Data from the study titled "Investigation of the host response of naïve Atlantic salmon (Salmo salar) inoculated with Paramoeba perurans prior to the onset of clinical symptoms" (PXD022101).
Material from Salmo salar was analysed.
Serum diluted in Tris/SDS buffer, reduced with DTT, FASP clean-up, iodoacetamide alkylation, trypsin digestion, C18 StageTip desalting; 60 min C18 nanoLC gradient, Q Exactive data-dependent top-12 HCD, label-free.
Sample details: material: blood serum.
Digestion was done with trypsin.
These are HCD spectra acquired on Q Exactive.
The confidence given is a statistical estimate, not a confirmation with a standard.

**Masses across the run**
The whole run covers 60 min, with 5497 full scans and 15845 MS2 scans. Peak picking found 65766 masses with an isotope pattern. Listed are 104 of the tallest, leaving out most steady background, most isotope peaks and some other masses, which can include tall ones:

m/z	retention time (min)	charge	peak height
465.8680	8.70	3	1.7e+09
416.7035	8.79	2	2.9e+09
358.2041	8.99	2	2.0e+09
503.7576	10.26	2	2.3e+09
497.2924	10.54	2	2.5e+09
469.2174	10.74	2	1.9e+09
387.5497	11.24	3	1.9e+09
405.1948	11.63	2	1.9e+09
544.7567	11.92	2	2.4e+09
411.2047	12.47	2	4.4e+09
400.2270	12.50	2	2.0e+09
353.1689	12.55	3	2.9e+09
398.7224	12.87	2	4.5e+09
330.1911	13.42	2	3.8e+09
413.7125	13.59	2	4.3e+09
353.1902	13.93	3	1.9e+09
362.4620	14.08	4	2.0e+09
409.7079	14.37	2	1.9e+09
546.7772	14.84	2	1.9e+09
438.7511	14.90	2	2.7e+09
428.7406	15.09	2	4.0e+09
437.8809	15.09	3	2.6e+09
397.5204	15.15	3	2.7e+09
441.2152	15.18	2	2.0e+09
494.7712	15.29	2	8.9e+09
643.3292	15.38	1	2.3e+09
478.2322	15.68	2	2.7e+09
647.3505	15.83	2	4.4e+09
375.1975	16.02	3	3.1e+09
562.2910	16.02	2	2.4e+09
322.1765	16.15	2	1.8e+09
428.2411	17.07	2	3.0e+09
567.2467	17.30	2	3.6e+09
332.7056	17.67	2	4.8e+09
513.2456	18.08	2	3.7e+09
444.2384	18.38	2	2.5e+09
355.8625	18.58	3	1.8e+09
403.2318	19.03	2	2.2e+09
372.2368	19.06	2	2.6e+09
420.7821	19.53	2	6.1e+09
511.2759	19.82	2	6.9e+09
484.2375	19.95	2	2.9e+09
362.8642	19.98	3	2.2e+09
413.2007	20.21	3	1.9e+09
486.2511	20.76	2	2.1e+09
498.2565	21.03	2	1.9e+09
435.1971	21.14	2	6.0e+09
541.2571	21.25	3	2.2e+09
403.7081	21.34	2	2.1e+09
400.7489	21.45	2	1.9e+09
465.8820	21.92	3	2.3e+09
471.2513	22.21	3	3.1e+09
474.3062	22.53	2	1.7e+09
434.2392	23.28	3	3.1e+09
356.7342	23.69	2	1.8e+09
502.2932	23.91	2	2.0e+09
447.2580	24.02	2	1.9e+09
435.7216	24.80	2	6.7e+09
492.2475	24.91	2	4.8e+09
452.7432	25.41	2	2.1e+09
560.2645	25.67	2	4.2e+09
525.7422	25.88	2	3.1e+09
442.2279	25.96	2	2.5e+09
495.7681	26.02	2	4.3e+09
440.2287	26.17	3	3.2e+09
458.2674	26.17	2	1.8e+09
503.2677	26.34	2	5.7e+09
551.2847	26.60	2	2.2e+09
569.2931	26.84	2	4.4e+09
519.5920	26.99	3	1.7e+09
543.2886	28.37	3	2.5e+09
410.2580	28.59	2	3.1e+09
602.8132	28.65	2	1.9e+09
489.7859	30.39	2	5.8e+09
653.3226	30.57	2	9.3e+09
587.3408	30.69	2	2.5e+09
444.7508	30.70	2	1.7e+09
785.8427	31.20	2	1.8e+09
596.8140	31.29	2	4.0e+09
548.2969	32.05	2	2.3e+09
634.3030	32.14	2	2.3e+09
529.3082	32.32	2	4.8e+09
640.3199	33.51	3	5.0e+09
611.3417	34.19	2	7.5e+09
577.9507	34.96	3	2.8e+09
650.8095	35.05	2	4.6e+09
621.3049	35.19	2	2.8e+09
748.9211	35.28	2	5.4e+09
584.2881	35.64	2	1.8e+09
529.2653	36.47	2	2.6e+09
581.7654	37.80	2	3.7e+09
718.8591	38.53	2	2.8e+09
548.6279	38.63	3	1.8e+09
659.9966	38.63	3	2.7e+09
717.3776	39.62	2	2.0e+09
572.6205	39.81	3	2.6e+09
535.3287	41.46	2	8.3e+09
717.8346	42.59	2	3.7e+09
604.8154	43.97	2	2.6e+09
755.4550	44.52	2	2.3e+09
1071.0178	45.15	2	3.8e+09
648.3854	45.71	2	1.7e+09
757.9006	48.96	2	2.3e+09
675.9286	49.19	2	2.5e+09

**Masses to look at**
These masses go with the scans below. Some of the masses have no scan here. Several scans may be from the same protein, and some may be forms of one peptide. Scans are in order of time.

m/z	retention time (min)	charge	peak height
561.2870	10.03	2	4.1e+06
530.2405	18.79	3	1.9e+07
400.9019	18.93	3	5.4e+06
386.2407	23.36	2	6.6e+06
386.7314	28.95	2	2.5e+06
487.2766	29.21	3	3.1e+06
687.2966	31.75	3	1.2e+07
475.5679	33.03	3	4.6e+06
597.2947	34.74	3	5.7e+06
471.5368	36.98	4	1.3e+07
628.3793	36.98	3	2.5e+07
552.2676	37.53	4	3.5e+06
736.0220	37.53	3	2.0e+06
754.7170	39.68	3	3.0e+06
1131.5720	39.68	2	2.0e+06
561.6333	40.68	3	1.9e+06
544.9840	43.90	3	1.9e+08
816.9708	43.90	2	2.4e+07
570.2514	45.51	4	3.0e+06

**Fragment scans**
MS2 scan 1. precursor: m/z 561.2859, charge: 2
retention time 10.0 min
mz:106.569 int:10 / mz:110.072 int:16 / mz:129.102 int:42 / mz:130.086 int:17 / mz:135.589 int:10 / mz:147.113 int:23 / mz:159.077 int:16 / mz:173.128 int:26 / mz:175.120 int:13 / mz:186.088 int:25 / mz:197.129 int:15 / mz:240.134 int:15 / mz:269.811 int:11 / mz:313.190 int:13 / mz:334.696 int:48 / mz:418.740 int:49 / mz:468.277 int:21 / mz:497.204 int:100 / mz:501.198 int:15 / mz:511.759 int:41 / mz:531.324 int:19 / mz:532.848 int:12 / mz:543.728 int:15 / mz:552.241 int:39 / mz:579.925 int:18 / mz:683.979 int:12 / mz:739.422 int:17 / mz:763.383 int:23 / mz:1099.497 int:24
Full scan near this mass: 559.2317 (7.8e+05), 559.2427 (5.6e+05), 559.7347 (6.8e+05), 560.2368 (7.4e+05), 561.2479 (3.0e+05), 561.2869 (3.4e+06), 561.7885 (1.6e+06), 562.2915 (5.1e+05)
Peak annotations: nothing assigned
Proposed peptides: unknown

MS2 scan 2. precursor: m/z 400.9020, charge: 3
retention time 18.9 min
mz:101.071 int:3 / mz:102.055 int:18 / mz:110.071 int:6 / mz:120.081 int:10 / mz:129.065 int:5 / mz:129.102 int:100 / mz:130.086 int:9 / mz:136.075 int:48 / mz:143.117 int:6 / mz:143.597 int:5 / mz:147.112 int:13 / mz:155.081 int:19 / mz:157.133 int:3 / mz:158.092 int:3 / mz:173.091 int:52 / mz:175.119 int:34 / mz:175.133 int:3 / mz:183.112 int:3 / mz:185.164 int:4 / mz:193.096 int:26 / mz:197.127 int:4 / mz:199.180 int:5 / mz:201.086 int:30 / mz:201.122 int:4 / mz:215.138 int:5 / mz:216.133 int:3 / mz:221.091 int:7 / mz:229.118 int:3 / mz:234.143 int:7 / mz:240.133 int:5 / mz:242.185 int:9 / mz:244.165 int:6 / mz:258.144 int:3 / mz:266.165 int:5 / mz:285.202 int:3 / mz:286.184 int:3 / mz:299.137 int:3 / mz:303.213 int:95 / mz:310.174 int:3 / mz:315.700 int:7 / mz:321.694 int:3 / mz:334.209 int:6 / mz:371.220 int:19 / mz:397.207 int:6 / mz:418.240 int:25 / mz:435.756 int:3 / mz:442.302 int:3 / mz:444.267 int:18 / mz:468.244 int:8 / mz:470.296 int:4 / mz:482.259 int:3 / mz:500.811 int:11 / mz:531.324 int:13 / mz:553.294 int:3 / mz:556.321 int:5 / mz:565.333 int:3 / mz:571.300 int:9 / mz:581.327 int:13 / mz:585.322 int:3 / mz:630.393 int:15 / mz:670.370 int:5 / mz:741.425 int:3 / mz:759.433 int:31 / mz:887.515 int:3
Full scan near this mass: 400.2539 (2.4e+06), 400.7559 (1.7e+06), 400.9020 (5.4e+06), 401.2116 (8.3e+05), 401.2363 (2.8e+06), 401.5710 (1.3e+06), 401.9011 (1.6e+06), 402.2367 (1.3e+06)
Peak annotations:
y1 +R: 175.119
y2 +K: 303.213
y4 +EV: 531.324
y4^2: 266.165
y5 +V: 630.393
y5^2: 315.700
b6: 670.370
y1-17: 158.092
y2-18: 285.202
y2-17: 286.184
y2-17^2: 143.597
b5-18: 553.294
E immonium: 102.055
Proposed peptides:
* KVEDVVEVKR (prob. 0.90)

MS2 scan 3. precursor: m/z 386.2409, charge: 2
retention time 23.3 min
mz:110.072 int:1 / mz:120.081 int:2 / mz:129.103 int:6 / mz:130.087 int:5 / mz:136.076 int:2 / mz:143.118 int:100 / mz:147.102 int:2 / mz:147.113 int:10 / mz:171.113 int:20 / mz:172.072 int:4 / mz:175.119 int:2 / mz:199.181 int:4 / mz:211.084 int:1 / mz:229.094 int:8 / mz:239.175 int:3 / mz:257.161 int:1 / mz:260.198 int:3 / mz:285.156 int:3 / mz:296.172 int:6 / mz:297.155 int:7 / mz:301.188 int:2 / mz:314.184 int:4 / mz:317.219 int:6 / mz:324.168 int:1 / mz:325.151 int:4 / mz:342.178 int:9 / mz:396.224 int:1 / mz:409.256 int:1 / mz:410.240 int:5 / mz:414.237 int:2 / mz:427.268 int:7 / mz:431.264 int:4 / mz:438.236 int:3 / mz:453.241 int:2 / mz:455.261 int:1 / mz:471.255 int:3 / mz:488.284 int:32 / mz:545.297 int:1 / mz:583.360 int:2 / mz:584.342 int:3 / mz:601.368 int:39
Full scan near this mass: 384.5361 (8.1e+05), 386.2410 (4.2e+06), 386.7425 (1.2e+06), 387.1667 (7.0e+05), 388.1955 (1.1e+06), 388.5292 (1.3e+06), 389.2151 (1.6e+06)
Peak annotations:
y1 +K: 147.113
y2 +I: 260.198
y3 +G: 317.219
y4 +N: 431.264
y5 +G: 488.284
y6 +L: 601.368
y6^2: 301.188
b2 +GL: 171.113
b5 +LGN: 455.261
y1-18: 129.103
y1-17: 130.087
y4-17: 414.237
y5-17: 471.255
y6-17: 584.342
b5-17: 438.236
a2: 143.118
a5: 427.268
int(GN): 172.072
int(GNG): 229.094
int(LGN): 285.156
int(LGNG): 342.178
Proposed peptides:
* GLLGNGIK (prob. 0.99)

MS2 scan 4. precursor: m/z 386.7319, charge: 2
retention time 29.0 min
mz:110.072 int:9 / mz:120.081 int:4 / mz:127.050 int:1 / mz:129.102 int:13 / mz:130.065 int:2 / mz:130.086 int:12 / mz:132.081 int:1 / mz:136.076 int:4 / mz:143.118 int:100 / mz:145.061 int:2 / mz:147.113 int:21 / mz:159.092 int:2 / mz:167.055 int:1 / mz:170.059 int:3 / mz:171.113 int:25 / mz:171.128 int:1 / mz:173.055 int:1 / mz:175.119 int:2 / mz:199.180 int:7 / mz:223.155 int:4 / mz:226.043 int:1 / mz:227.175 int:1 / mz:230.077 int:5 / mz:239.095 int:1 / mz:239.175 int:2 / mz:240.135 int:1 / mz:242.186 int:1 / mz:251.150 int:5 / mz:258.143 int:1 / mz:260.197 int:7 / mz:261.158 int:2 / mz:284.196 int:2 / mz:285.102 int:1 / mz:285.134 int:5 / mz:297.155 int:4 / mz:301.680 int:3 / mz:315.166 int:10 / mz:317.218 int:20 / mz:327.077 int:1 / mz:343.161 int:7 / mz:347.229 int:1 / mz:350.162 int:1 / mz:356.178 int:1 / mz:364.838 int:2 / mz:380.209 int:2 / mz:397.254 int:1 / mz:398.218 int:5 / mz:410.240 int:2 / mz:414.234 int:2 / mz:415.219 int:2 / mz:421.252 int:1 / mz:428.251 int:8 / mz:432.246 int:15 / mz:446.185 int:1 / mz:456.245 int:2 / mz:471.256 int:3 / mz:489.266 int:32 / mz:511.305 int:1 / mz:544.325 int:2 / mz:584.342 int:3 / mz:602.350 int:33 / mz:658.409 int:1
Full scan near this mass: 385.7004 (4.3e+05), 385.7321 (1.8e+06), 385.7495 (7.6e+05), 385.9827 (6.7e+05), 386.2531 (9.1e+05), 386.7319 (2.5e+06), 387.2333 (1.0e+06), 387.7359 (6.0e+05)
Against scan 3, the neutral mass is about 0.98 Da heavier. Recurring here: scan 3's b2, y1, y2 and y3. Shifted by that mass, divided by the ion's charge: that scan's b5 to 456.245, y4 to 432.246, y5 to 489.266, y6 to 602.350, y6^2 to 301.680.
Peak annotations:
y1 +K: 147.113
y2 +I: 260.197
y3 +G: 317.218
y4 +N[Deamidated]: 432.246
y5 +G: 489.266
y6 +L: 602.350
y6^2: 301.680
b2 +GL: 171.113
b3 +L: 284.196
b5 +GN[Deamidated]: 456.245
y1-18: 129.102
y1-17: 130.086
y2-18: 242.186
y4-18: 414.234
y4-17: 415.219
a2: 143.118
a5: 428.251
int(GN[Deamidated]-28): 145.061
int(GN[Deamidated]): 173.055
int(LL-28): 199.180
int(LL): 227.175
int(GN[Deamidated]G): 230.077
int(LGN[Deamidated]G): 343.161
Proposed peptides:
* GLLGN[Deamidated]GIK (prob. 0.99)

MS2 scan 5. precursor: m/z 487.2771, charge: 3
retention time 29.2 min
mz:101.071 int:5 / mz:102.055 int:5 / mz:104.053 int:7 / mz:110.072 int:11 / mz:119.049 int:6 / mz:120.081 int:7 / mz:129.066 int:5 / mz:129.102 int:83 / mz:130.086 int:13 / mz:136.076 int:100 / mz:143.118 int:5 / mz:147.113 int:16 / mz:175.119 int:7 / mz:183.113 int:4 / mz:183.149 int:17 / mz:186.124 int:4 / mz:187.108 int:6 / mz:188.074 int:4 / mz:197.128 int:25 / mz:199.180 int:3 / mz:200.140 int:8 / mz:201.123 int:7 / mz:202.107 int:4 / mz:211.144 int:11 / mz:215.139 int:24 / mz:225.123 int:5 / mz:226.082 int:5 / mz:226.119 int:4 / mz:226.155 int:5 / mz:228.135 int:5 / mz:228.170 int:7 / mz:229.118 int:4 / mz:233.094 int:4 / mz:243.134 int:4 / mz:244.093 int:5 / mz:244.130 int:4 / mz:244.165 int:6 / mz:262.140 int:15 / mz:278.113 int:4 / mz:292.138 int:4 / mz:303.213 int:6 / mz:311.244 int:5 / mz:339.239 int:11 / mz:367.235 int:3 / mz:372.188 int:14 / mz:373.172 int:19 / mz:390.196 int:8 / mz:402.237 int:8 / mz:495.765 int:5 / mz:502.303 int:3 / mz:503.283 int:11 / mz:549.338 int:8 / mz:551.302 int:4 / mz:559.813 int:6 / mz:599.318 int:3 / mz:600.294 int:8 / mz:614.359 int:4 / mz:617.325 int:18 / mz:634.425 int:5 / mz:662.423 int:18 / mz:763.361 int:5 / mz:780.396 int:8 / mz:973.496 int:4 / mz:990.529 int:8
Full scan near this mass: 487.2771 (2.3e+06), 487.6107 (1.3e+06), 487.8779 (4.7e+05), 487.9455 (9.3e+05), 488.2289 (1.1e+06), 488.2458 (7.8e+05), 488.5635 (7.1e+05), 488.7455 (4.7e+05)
Peak annotations:
y1 +K: 147.113
y2 +D: 262.140
y3 +Q: 390.196
y4 +I: 503.283
y5 +N: 617.325
y6 +Y: 780.396
y8 +PL: 990.529
y8^2: 495.765
y9^2 +K: 559.813
b2 +EL: 243.134
y1-18: 129.102
y1-17: 130.086
y2-18: 244.130
y3-18: 372.188
y3-17: 373.172
y5-18: 599.318
y5-17: 600.294
y6-17: 763.361
y8-17: 973.496
y9-17^2: 551.302
b2-18: 225.123
b5-18: 549.338
b6-18: 662.423
a1: 102.055
a2: 215.139
int(PL-28): 183.149
int(NI-28): 200.140
int(PL): 211.144
int(KP): 226.155
int(NI): 228.135
int(VK): 228.170
int(QD): 244.093
int(YN): 278.113
int(KPL): 339.239
int(KPLY): 502.303
Q immonium: 101.071
Y immonium: 136.076
Proposed peptides:
* ELVKPLYNIQDK (prob. 0.99)

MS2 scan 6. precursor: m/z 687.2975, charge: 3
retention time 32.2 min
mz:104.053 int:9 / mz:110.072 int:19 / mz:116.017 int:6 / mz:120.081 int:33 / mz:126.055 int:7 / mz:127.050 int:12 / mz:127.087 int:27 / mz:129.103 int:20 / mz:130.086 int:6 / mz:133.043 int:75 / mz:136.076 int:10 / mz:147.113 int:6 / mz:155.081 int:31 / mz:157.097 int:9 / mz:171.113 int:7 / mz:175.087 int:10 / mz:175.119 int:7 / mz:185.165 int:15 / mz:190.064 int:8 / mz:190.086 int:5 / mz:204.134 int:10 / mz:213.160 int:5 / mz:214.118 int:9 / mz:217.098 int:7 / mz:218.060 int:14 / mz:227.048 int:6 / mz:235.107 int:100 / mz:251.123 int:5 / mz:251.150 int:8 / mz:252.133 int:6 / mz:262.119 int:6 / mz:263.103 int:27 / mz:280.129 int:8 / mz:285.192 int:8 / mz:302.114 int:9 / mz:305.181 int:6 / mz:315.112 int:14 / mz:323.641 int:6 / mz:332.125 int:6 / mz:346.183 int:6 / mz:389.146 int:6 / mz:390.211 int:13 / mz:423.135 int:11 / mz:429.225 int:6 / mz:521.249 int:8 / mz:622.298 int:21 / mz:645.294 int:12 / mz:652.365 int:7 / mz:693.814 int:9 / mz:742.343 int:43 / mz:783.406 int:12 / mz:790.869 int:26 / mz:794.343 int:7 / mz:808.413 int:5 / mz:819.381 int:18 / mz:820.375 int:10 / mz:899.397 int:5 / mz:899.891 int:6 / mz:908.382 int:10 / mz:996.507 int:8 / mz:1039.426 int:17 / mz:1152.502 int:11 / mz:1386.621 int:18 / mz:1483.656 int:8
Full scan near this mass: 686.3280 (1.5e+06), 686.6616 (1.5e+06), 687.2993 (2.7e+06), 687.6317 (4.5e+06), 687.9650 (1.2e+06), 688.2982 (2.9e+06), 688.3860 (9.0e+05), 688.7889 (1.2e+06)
Peak annotations:
y1 +R: 175.119
y4 +GGT: 390.211
y5 +M: 521.249
y6 +T: 622.298
y8 +GD: 794.343
y10 +MN: 1039.426
y12^2 +HL: 645.294
y13 +P: 1386.621
y13^2: 693.814
y14 +P: 1483.656
y14^2: 742.343
y15^2 +P: 790.869
y16^2 +G: 819.381
y17^2 +C[Carbamidomethyl]: 899.397
b2 +DF: 263.103
b3 +C[Carbamidomethyl]: 423.135
b8: 908.382
b10 +LM: 1152.502
a2: 235.107
int(GP-28): 127.087
int(GP): 155.081
int(C[Carbamidomethyl]G-28): 190.064
int(C[Carbamidomethyl]G): 218.060
int(HL): 251.150
int(GPP): 252.133
int(C[Carbamidomethyl]GP): 315.112
int(PPPH): 429.225
M immonium: 104.053
H immonium: 110.072
F immonium: 120.081
C(cam) immonium: 133.043
y17^2 isotope: 899.891
Proposed peptides:
* DFC[Carbamidomethyl]GPPPHLMNGDTMGGTR (prob. 0.99)

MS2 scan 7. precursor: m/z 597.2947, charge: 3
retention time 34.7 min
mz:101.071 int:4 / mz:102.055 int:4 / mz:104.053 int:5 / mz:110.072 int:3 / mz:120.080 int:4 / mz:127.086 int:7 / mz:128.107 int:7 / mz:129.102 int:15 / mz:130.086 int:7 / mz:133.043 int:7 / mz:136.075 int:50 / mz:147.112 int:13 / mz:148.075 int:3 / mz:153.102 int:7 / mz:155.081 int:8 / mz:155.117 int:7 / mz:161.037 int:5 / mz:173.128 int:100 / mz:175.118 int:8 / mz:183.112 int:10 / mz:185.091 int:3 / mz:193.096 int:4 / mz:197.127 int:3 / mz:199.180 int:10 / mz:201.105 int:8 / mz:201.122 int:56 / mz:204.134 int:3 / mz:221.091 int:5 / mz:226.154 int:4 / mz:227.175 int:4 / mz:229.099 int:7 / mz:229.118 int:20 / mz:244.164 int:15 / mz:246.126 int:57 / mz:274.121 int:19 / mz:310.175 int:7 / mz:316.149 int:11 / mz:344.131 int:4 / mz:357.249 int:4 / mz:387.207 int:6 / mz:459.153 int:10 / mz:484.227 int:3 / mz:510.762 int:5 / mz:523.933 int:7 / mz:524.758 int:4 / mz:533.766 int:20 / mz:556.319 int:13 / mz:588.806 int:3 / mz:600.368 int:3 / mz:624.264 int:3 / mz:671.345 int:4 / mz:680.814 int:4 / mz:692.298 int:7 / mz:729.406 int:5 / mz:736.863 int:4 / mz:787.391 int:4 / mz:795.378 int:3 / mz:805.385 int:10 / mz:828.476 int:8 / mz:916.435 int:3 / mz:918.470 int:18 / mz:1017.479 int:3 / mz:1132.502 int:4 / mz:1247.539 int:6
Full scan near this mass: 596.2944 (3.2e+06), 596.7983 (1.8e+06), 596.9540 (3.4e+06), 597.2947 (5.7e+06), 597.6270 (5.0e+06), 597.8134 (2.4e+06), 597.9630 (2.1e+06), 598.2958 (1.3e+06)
Peak annotations:
y1 +K: 147.112
y2 +P: 244.164
y3 +L: 357.249
y5 +KD: 600.368
y6 +E: 729.406
y7 +V: 828.476
y10^2 +PSV: 556.319
y12^2 +DD: 671.345
y13^2 +M: 736.863
y14^3 +P: 523.933
b2 +YG: 221.091
y1-18: 129.102
y1-17: 130.086
y2-18: 226.154
y15-17^2: 805.385
a2: 193.096
int(PMDD): 459.153
E immonium: 102.055
M immonium: 104.053
Y immonium: 136.075
Proposed peptides:
* YGPMDDPSVVEKDLPK (prob. 0.99)

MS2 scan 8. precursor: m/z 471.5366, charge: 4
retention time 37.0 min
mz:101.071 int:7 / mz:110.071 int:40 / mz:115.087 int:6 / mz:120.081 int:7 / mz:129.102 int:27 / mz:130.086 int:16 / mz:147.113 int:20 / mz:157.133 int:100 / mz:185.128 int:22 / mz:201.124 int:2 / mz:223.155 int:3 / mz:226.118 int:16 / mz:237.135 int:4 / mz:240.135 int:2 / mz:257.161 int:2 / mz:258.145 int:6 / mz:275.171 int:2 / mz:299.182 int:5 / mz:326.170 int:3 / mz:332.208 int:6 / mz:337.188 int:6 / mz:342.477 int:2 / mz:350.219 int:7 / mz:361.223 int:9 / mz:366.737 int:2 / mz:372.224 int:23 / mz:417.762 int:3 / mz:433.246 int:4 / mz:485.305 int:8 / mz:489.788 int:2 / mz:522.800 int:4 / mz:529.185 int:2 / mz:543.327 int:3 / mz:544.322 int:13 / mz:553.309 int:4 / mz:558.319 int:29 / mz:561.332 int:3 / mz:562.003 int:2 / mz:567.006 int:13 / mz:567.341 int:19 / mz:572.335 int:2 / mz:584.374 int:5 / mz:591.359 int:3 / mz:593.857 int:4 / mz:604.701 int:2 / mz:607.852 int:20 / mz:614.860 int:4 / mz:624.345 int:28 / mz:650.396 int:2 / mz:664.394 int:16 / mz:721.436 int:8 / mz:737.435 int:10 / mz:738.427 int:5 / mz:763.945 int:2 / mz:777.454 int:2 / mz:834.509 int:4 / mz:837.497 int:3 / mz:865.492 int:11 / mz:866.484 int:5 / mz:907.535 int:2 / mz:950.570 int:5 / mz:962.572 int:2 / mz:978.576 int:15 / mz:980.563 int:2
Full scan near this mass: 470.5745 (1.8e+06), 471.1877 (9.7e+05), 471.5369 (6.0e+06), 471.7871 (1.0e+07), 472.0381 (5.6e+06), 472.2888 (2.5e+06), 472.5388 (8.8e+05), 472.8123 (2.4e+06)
Peak annotations:
y1 +K: 147.113
y2 +Q: 275.171
y3 +P: 372.224
y4 +L: 485.305
y5 +V: 584.374
y6 +H: 721.436
y6^2: 361.223
y7 +L: 834.509
y7^2: 417.762
y8 +Q: 962.572
y14^3: 543.327
y15^3 +A: 567.006
y16^3 +L: 604.701
b2 +AL: 185.128
y1-18: 129.102
y1-17: 130.086
y2-18: 257.161
y2-17: 258.145
y5-17: 567.341
a2: 157.133
int(PQ): 226.118
int(HV): 237.135
int(AAR): 299.182
int(PLD): 326.170
int(LHV): 350.219
Q immonium: 101.071
H immonium: 110.071
Proposed peptides:
* ALAARPLDIQLHVLPQK (prob. 0.99)

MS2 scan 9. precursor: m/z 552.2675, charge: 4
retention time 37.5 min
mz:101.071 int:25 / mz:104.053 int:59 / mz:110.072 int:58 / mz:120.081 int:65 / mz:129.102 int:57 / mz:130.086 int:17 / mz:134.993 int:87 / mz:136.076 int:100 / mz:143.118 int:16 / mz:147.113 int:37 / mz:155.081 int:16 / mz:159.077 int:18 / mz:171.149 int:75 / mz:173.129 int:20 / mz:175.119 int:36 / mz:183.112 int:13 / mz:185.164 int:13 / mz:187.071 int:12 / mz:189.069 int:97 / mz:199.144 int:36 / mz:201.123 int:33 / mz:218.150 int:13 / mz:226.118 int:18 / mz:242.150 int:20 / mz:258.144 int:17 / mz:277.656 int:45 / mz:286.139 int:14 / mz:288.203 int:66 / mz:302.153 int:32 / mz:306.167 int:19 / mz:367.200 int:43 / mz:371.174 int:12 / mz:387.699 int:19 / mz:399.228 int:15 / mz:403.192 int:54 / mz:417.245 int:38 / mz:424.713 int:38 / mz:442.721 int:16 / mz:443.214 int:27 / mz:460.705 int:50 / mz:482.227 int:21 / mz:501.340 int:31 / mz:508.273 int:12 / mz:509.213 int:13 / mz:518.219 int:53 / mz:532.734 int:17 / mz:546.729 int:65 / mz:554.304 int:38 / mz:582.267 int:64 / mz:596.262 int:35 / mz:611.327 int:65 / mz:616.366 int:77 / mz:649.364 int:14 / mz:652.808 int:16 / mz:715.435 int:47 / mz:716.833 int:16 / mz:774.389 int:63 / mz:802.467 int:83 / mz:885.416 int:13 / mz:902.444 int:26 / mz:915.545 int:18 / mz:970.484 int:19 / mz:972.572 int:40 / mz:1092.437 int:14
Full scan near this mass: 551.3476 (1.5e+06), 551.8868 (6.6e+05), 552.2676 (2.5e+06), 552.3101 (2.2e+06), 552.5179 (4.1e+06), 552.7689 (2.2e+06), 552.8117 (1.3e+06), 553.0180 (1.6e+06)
Peak annotations:
y1 +R: 175.119
y2 +L: 288.203
y3 +E: 417.245
y4 +H: 554.304
y4^2: 277.656
y5 +G: 611.327
y5^2: 306.167
y6 +Y: 774.389
y6^2: 387.699
y7 +Q: 902.444
y8^2 +I: 508.273
b2 +VV: 199.144
y7-17: 885.416
y7-18^2: 442.721
y7-17^2: 443.214
a2: 171.149
int(SGL): 258.144
Q immonium: 101.071
H immonium: 110.072
Y immonium: 136.076
Proposed peptides:
* VVVSGLPDDDGVIQYGHELR, carrying a calcium ion in place of two protons (+37.947 Da) at an undetermined site (prob. 0.90)

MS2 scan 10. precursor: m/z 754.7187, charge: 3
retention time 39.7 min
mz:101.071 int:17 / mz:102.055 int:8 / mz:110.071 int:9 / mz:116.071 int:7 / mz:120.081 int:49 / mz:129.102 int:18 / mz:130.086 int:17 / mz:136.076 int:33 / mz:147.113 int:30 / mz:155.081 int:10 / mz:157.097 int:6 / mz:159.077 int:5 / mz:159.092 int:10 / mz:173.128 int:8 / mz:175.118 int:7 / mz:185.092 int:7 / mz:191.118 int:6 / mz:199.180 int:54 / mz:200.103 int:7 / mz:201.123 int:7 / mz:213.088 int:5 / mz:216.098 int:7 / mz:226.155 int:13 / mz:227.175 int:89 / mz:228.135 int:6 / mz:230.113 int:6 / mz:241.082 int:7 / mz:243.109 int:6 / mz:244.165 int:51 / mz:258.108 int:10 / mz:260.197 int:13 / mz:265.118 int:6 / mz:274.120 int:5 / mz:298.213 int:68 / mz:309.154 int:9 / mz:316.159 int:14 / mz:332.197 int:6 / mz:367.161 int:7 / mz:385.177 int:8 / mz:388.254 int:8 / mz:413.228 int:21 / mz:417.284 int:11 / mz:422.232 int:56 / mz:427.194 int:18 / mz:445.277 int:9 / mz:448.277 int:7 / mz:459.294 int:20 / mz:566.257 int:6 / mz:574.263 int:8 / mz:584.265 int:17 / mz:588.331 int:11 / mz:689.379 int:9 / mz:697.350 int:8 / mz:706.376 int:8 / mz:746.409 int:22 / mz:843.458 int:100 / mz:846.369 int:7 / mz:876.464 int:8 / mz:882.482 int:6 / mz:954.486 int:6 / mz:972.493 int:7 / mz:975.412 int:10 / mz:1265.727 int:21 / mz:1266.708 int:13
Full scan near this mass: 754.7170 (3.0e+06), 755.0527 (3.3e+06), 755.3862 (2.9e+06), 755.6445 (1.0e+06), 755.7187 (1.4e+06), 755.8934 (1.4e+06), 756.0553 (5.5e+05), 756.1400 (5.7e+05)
Peak annotations:
y1 +K: 147.113
y2 +I: 260.197
y3 +Q: 388.254
y4 +A: 459.294
y5 +E: 588.331
y6 +T: 689.379
y7 +G: 746.409
y8 +P: 843.458
y8^2: 422.232
y9 +E: 972.493
b2 +IL: 227.175
b3 +A: 298.213
b4 +F: 445.277
y1-18: 129.102
y1-17: 130.086
y8-18^2: 413.228
y9-18: 954.486
a2: 199.180
a4: 417.284
int(PG): 155.081
int(PS-28): 157.097
int(GT): 159.077
int(PS): 185.092
int(AQ): 200.103
int(SQ): 216.098
int(QE-28): 230.113
int(NQ): 243.109
int(QE): 258.108
int(LAF): 332.197
int(PSNQ): 427.194
int(PSNQF): 574.263
int(PGTEAQ): 584.265
Q immonium: 101.071
E immonium: 102.055
F immonium: 120.081
Proposed peptides:
* ILAFPSNQFGSQEPGTEAQIK (prob. 0.99)

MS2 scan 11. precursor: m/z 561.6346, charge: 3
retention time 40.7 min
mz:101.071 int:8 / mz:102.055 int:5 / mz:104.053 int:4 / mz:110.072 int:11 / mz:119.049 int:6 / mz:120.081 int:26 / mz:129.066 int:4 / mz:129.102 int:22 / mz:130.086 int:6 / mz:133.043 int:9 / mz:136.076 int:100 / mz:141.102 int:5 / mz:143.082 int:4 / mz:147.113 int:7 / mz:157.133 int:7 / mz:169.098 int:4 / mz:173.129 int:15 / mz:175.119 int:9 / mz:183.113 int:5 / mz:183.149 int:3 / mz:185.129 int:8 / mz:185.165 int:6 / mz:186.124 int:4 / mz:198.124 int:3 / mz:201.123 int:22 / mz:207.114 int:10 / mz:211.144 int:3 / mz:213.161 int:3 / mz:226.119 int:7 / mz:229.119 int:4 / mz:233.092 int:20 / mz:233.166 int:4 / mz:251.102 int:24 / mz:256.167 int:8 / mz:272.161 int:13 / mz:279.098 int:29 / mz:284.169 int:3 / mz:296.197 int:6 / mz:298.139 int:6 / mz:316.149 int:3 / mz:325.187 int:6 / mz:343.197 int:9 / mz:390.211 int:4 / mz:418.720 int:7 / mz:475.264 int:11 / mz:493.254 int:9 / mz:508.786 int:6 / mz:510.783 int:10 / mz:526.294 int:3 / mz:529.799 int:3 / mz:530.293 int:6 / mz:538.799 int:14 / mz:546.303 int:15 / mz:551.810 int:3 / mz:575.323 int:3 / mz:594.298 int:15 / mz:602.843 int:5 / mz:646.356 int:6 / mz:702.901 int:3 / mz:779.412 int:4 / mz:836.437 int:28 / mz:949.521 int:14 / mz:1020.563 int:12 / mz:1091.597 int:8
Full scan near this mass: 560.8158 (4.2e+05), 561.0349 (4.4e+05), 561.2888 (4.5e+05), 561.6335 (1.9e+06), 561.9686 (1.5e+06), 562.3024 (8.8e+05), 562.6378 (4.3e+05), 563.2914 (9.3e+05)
Peak annotations:
y1 +R: 175.119
y4 +GFN: 493.254
y5 +T: 594.298
y6 +K[Carbamidomethyl]: 779.412
y6^2: 390.211
y7 +G: 836.437
y7^2: 418.720
y8 +L: 949.521
y8^2: 475.264
y9 +A: 1020.563
y9^2: 510.783
y10 +A: 1091.597
y10^2: 546.303
y11^2 +L: 602.843
y12^2 +S: 646.356
y13^2 +L: 702.901
b2 +YD: 279.098
a2: 251.102
int(AA): 143.082
int(LA-28): 157.133
int(LS-28): 173.129
int(LS-18): 183.113
int(LA): 185.129
int(LS): 201.123
int(DL): 229.119
int(LAA): 256.167
int(SLA): 272.161
int(DLS-18): 298.139
int(DLS): 316.149
int(SLAA): 343.197
F immonium: 120.081
Y immonium: 136.076
Proposed peptides:
* YDLSLAALGK[Carbamidomethyl]TGFNR (prob. 0.90)

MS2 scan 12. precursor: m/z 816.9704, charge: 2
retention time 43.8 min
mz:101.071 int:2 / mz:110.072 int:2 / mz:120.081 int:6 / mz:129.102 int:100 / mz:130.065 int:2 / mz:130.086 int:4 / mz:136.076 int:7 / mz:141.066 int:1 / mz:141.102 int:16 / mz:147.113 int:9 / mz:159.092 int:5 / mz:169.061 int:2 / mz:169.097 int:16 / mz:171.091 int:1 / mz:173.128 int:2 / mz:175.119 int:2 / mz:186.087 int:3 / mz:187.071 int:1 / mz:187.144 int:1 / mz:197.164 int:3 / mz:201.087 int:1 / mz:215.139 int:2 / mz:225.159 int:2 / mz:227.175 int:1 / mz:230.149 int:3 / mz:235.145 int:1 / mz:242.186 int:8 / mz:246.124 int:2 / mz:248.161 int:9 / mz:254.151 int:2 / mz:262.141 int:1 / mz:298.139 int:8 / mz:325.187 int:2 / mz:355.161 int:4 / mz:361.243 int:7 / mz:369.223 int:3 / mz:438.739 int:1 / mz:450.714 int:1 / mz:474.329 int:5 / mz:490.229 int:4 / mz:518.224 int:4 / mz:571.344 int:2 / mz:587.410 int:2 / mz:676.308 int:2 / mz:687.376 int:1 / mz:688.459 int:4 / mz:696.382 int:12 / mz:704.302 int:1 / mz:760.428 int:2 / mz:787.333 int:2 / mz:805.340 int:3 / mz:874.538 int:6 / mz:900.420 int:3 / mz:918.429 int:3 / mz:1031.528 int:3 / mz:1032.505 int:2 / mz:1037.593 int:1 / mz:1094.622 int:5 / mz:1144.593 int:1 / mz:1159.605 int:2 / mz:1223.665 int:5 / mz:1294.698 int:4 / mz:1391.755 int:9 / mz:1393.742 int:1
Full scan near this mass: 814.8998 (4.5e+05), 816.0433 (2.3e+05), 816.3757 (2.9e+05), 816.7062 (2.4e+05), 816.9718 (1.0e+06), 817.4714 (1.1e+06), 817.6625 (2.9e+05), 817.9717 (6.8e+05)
Peak annotations:
y1 +K: 147.113
y2 +T: 248.161
y3 +L: 361.243
y4 +I: 474.329
y5 +I: 587.410
y6 +T: 688.459
y7 +W: 874.538
y8 +Y: 1037.593
y9 +G: 1094.622
y10 +E: 1223.665
y11 +A: 1294.698
y12 +P: 1391.755
y12^2: 696.382
y13^2 +K: 760.428
b2 +LK: 242.186
b10: 1159.605
y1-18: 129.102
y1-17: 130.086
y2-18: 230.149
y12-18^2: 687.376
b2-17: 225.159
int(PAE): 298.139
int(PAEG): 355.161
int(PAEGY): 518.224
int(PAEGYW): 704.302
Y immonium: 136.076
W immonium: 159.092
Proposed peptides:
* LKPAEGYWTIILTK (prob. 0.99)

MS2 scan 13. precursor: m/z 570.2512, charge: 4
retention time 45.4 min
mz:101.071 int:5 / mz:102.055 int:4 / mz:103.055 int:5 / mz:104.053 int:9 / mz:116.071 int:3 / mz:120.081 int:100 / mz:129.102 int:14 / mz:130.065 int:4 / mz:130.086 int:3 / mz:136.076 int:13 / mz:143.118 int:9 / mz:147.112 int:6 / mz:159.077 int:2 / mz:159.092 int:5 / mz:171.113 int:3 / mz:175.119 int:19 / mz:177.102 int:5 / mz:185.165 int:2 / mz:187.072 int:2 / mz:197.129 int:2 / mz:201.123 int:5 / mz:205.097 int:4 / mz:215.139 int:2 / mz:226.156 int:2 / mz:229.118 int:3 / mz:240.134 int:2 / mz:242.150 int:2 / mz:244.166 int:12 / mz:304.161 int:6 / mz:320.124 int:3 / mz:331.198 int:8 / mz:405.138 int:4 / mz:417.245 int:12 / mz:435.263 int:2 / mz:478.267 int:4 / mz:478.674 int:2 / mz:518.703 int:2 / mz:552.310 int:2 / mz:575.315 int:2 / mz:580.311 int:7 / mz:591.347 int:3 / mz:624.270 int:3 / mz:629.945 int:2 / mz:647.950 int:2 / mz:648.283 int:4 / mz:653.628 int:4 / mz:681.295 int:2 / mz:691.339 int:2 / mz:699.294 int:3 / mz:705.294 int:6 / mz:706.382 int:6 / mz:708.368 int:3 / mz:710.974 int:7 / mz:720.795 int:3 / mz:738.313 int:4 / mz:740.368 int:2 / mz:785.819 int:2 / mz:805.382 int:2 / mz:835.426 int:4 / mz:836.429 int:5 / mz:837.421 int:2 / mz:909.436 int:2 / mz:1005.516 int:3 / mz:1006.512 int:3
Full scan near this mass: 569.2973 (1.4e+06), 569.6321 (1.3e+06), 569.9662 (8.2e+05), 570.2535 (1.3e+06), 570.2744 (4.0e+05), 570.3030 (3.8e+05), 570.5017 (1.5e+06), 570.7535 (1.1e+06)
Peak annotations: nothing assigned
Proposed peptides: no reliable match

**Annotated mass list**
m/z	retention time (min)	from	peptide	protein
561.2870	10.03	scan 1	unknown	-
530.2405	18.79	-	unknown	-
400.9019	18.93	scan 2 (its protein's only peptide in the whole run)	KVEDVVEVKR	Leukocyte cell-derived chemotaxin-2-like (A0A1S3LN43) (rests on one peptide)
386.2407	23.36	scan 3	GLLGNGIK	gpx4a
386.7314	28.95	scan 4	GLLGN[Deamidated]GIK	gpx4a
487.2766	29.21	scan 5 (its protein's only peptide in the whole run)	ELVKPLYNIQDK	Bleomycin hydrolase (A0A1S3NQM5) (rests on one peptide)
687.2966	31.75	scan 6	DFC[Carbamidomethyl]GPPPHLMNGDTMGGTR	cfhl5
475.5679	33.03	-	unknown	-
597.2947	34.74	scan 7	YGPMDDPSVVEKDLPK	gpx4a
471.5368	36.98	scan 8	ALAARPLDIQLHVLPQK	Leucine-rich repeat-containing protein DDB_G0290503 isoform X1 (A0ABM3CUI0)
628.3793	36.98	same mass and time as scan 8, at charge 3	ALAARPLDIQLHVLPQK	Leucine-rich repeat-containing protein DDB_G0290503 isoform X1 (A0ABM3CUI0)
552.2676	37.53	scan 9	VVVSGLPDDDGVIQYGHELR plus a calcium ion in place of two protons (+37.947 Da), site not determined	cfhl5
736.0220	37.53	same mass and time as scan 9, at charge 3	VVVSGLPDDDGVIQYGHELR with a calcium ion in place of two protons (+37.947 Da); the site is not settled	cfhl5
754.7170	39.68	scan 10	ILAFPSNQFGSQEPGTEAQIK	gpx4a
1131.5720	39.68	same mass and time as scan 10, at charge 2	ILAFPSNQFGSQEPGTEAQIK	gpx4a
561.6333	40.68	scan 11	YDLSLAALGK[Carbamidomethyl]TGFNR	Leucine-rich repeat-containing protein DDB_G0290503 isoform X1 (A0ABM3CUI0)
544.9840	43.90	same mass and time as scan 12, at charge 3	LKPAEGYWTIILTK	Leucine-rich repeat-containing protein DDB_G0290503 isoform X1 (A0ABM3CUI0)
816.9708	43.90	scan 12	LKPAEGYWTIILTK	Leucine-rich repeat-containing protein DDB_G0290503 isoform X1 (A0ABM3CUI0)
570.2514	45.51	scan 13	unknown	-

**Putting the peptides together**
- Scans 3, 4, 7 and 10: 3 peptides of phospholipid-hydroperoxide glutathione peroxidase (gpx4a, A0A1S3MM00). These scans cover residues 100-120, 158-165 and 183-198 of its 200 residues.
- Scans 6 and 9: 2 peptides of Complement factor H (cfhl5, A0ABM3CBB4). These scans cover residues 173-192 and 290-308 of its 415 residues.
- Scans 8, 11 and 12: 3 peptides of Leucine-rich repeat-containing protein DDB_G0290503 isoform X1 (LOC106569441, A0ABM3CUI0). These scans cover residues 2177-2191, 2223-2236 and 2242-2258 of its 2322 residues.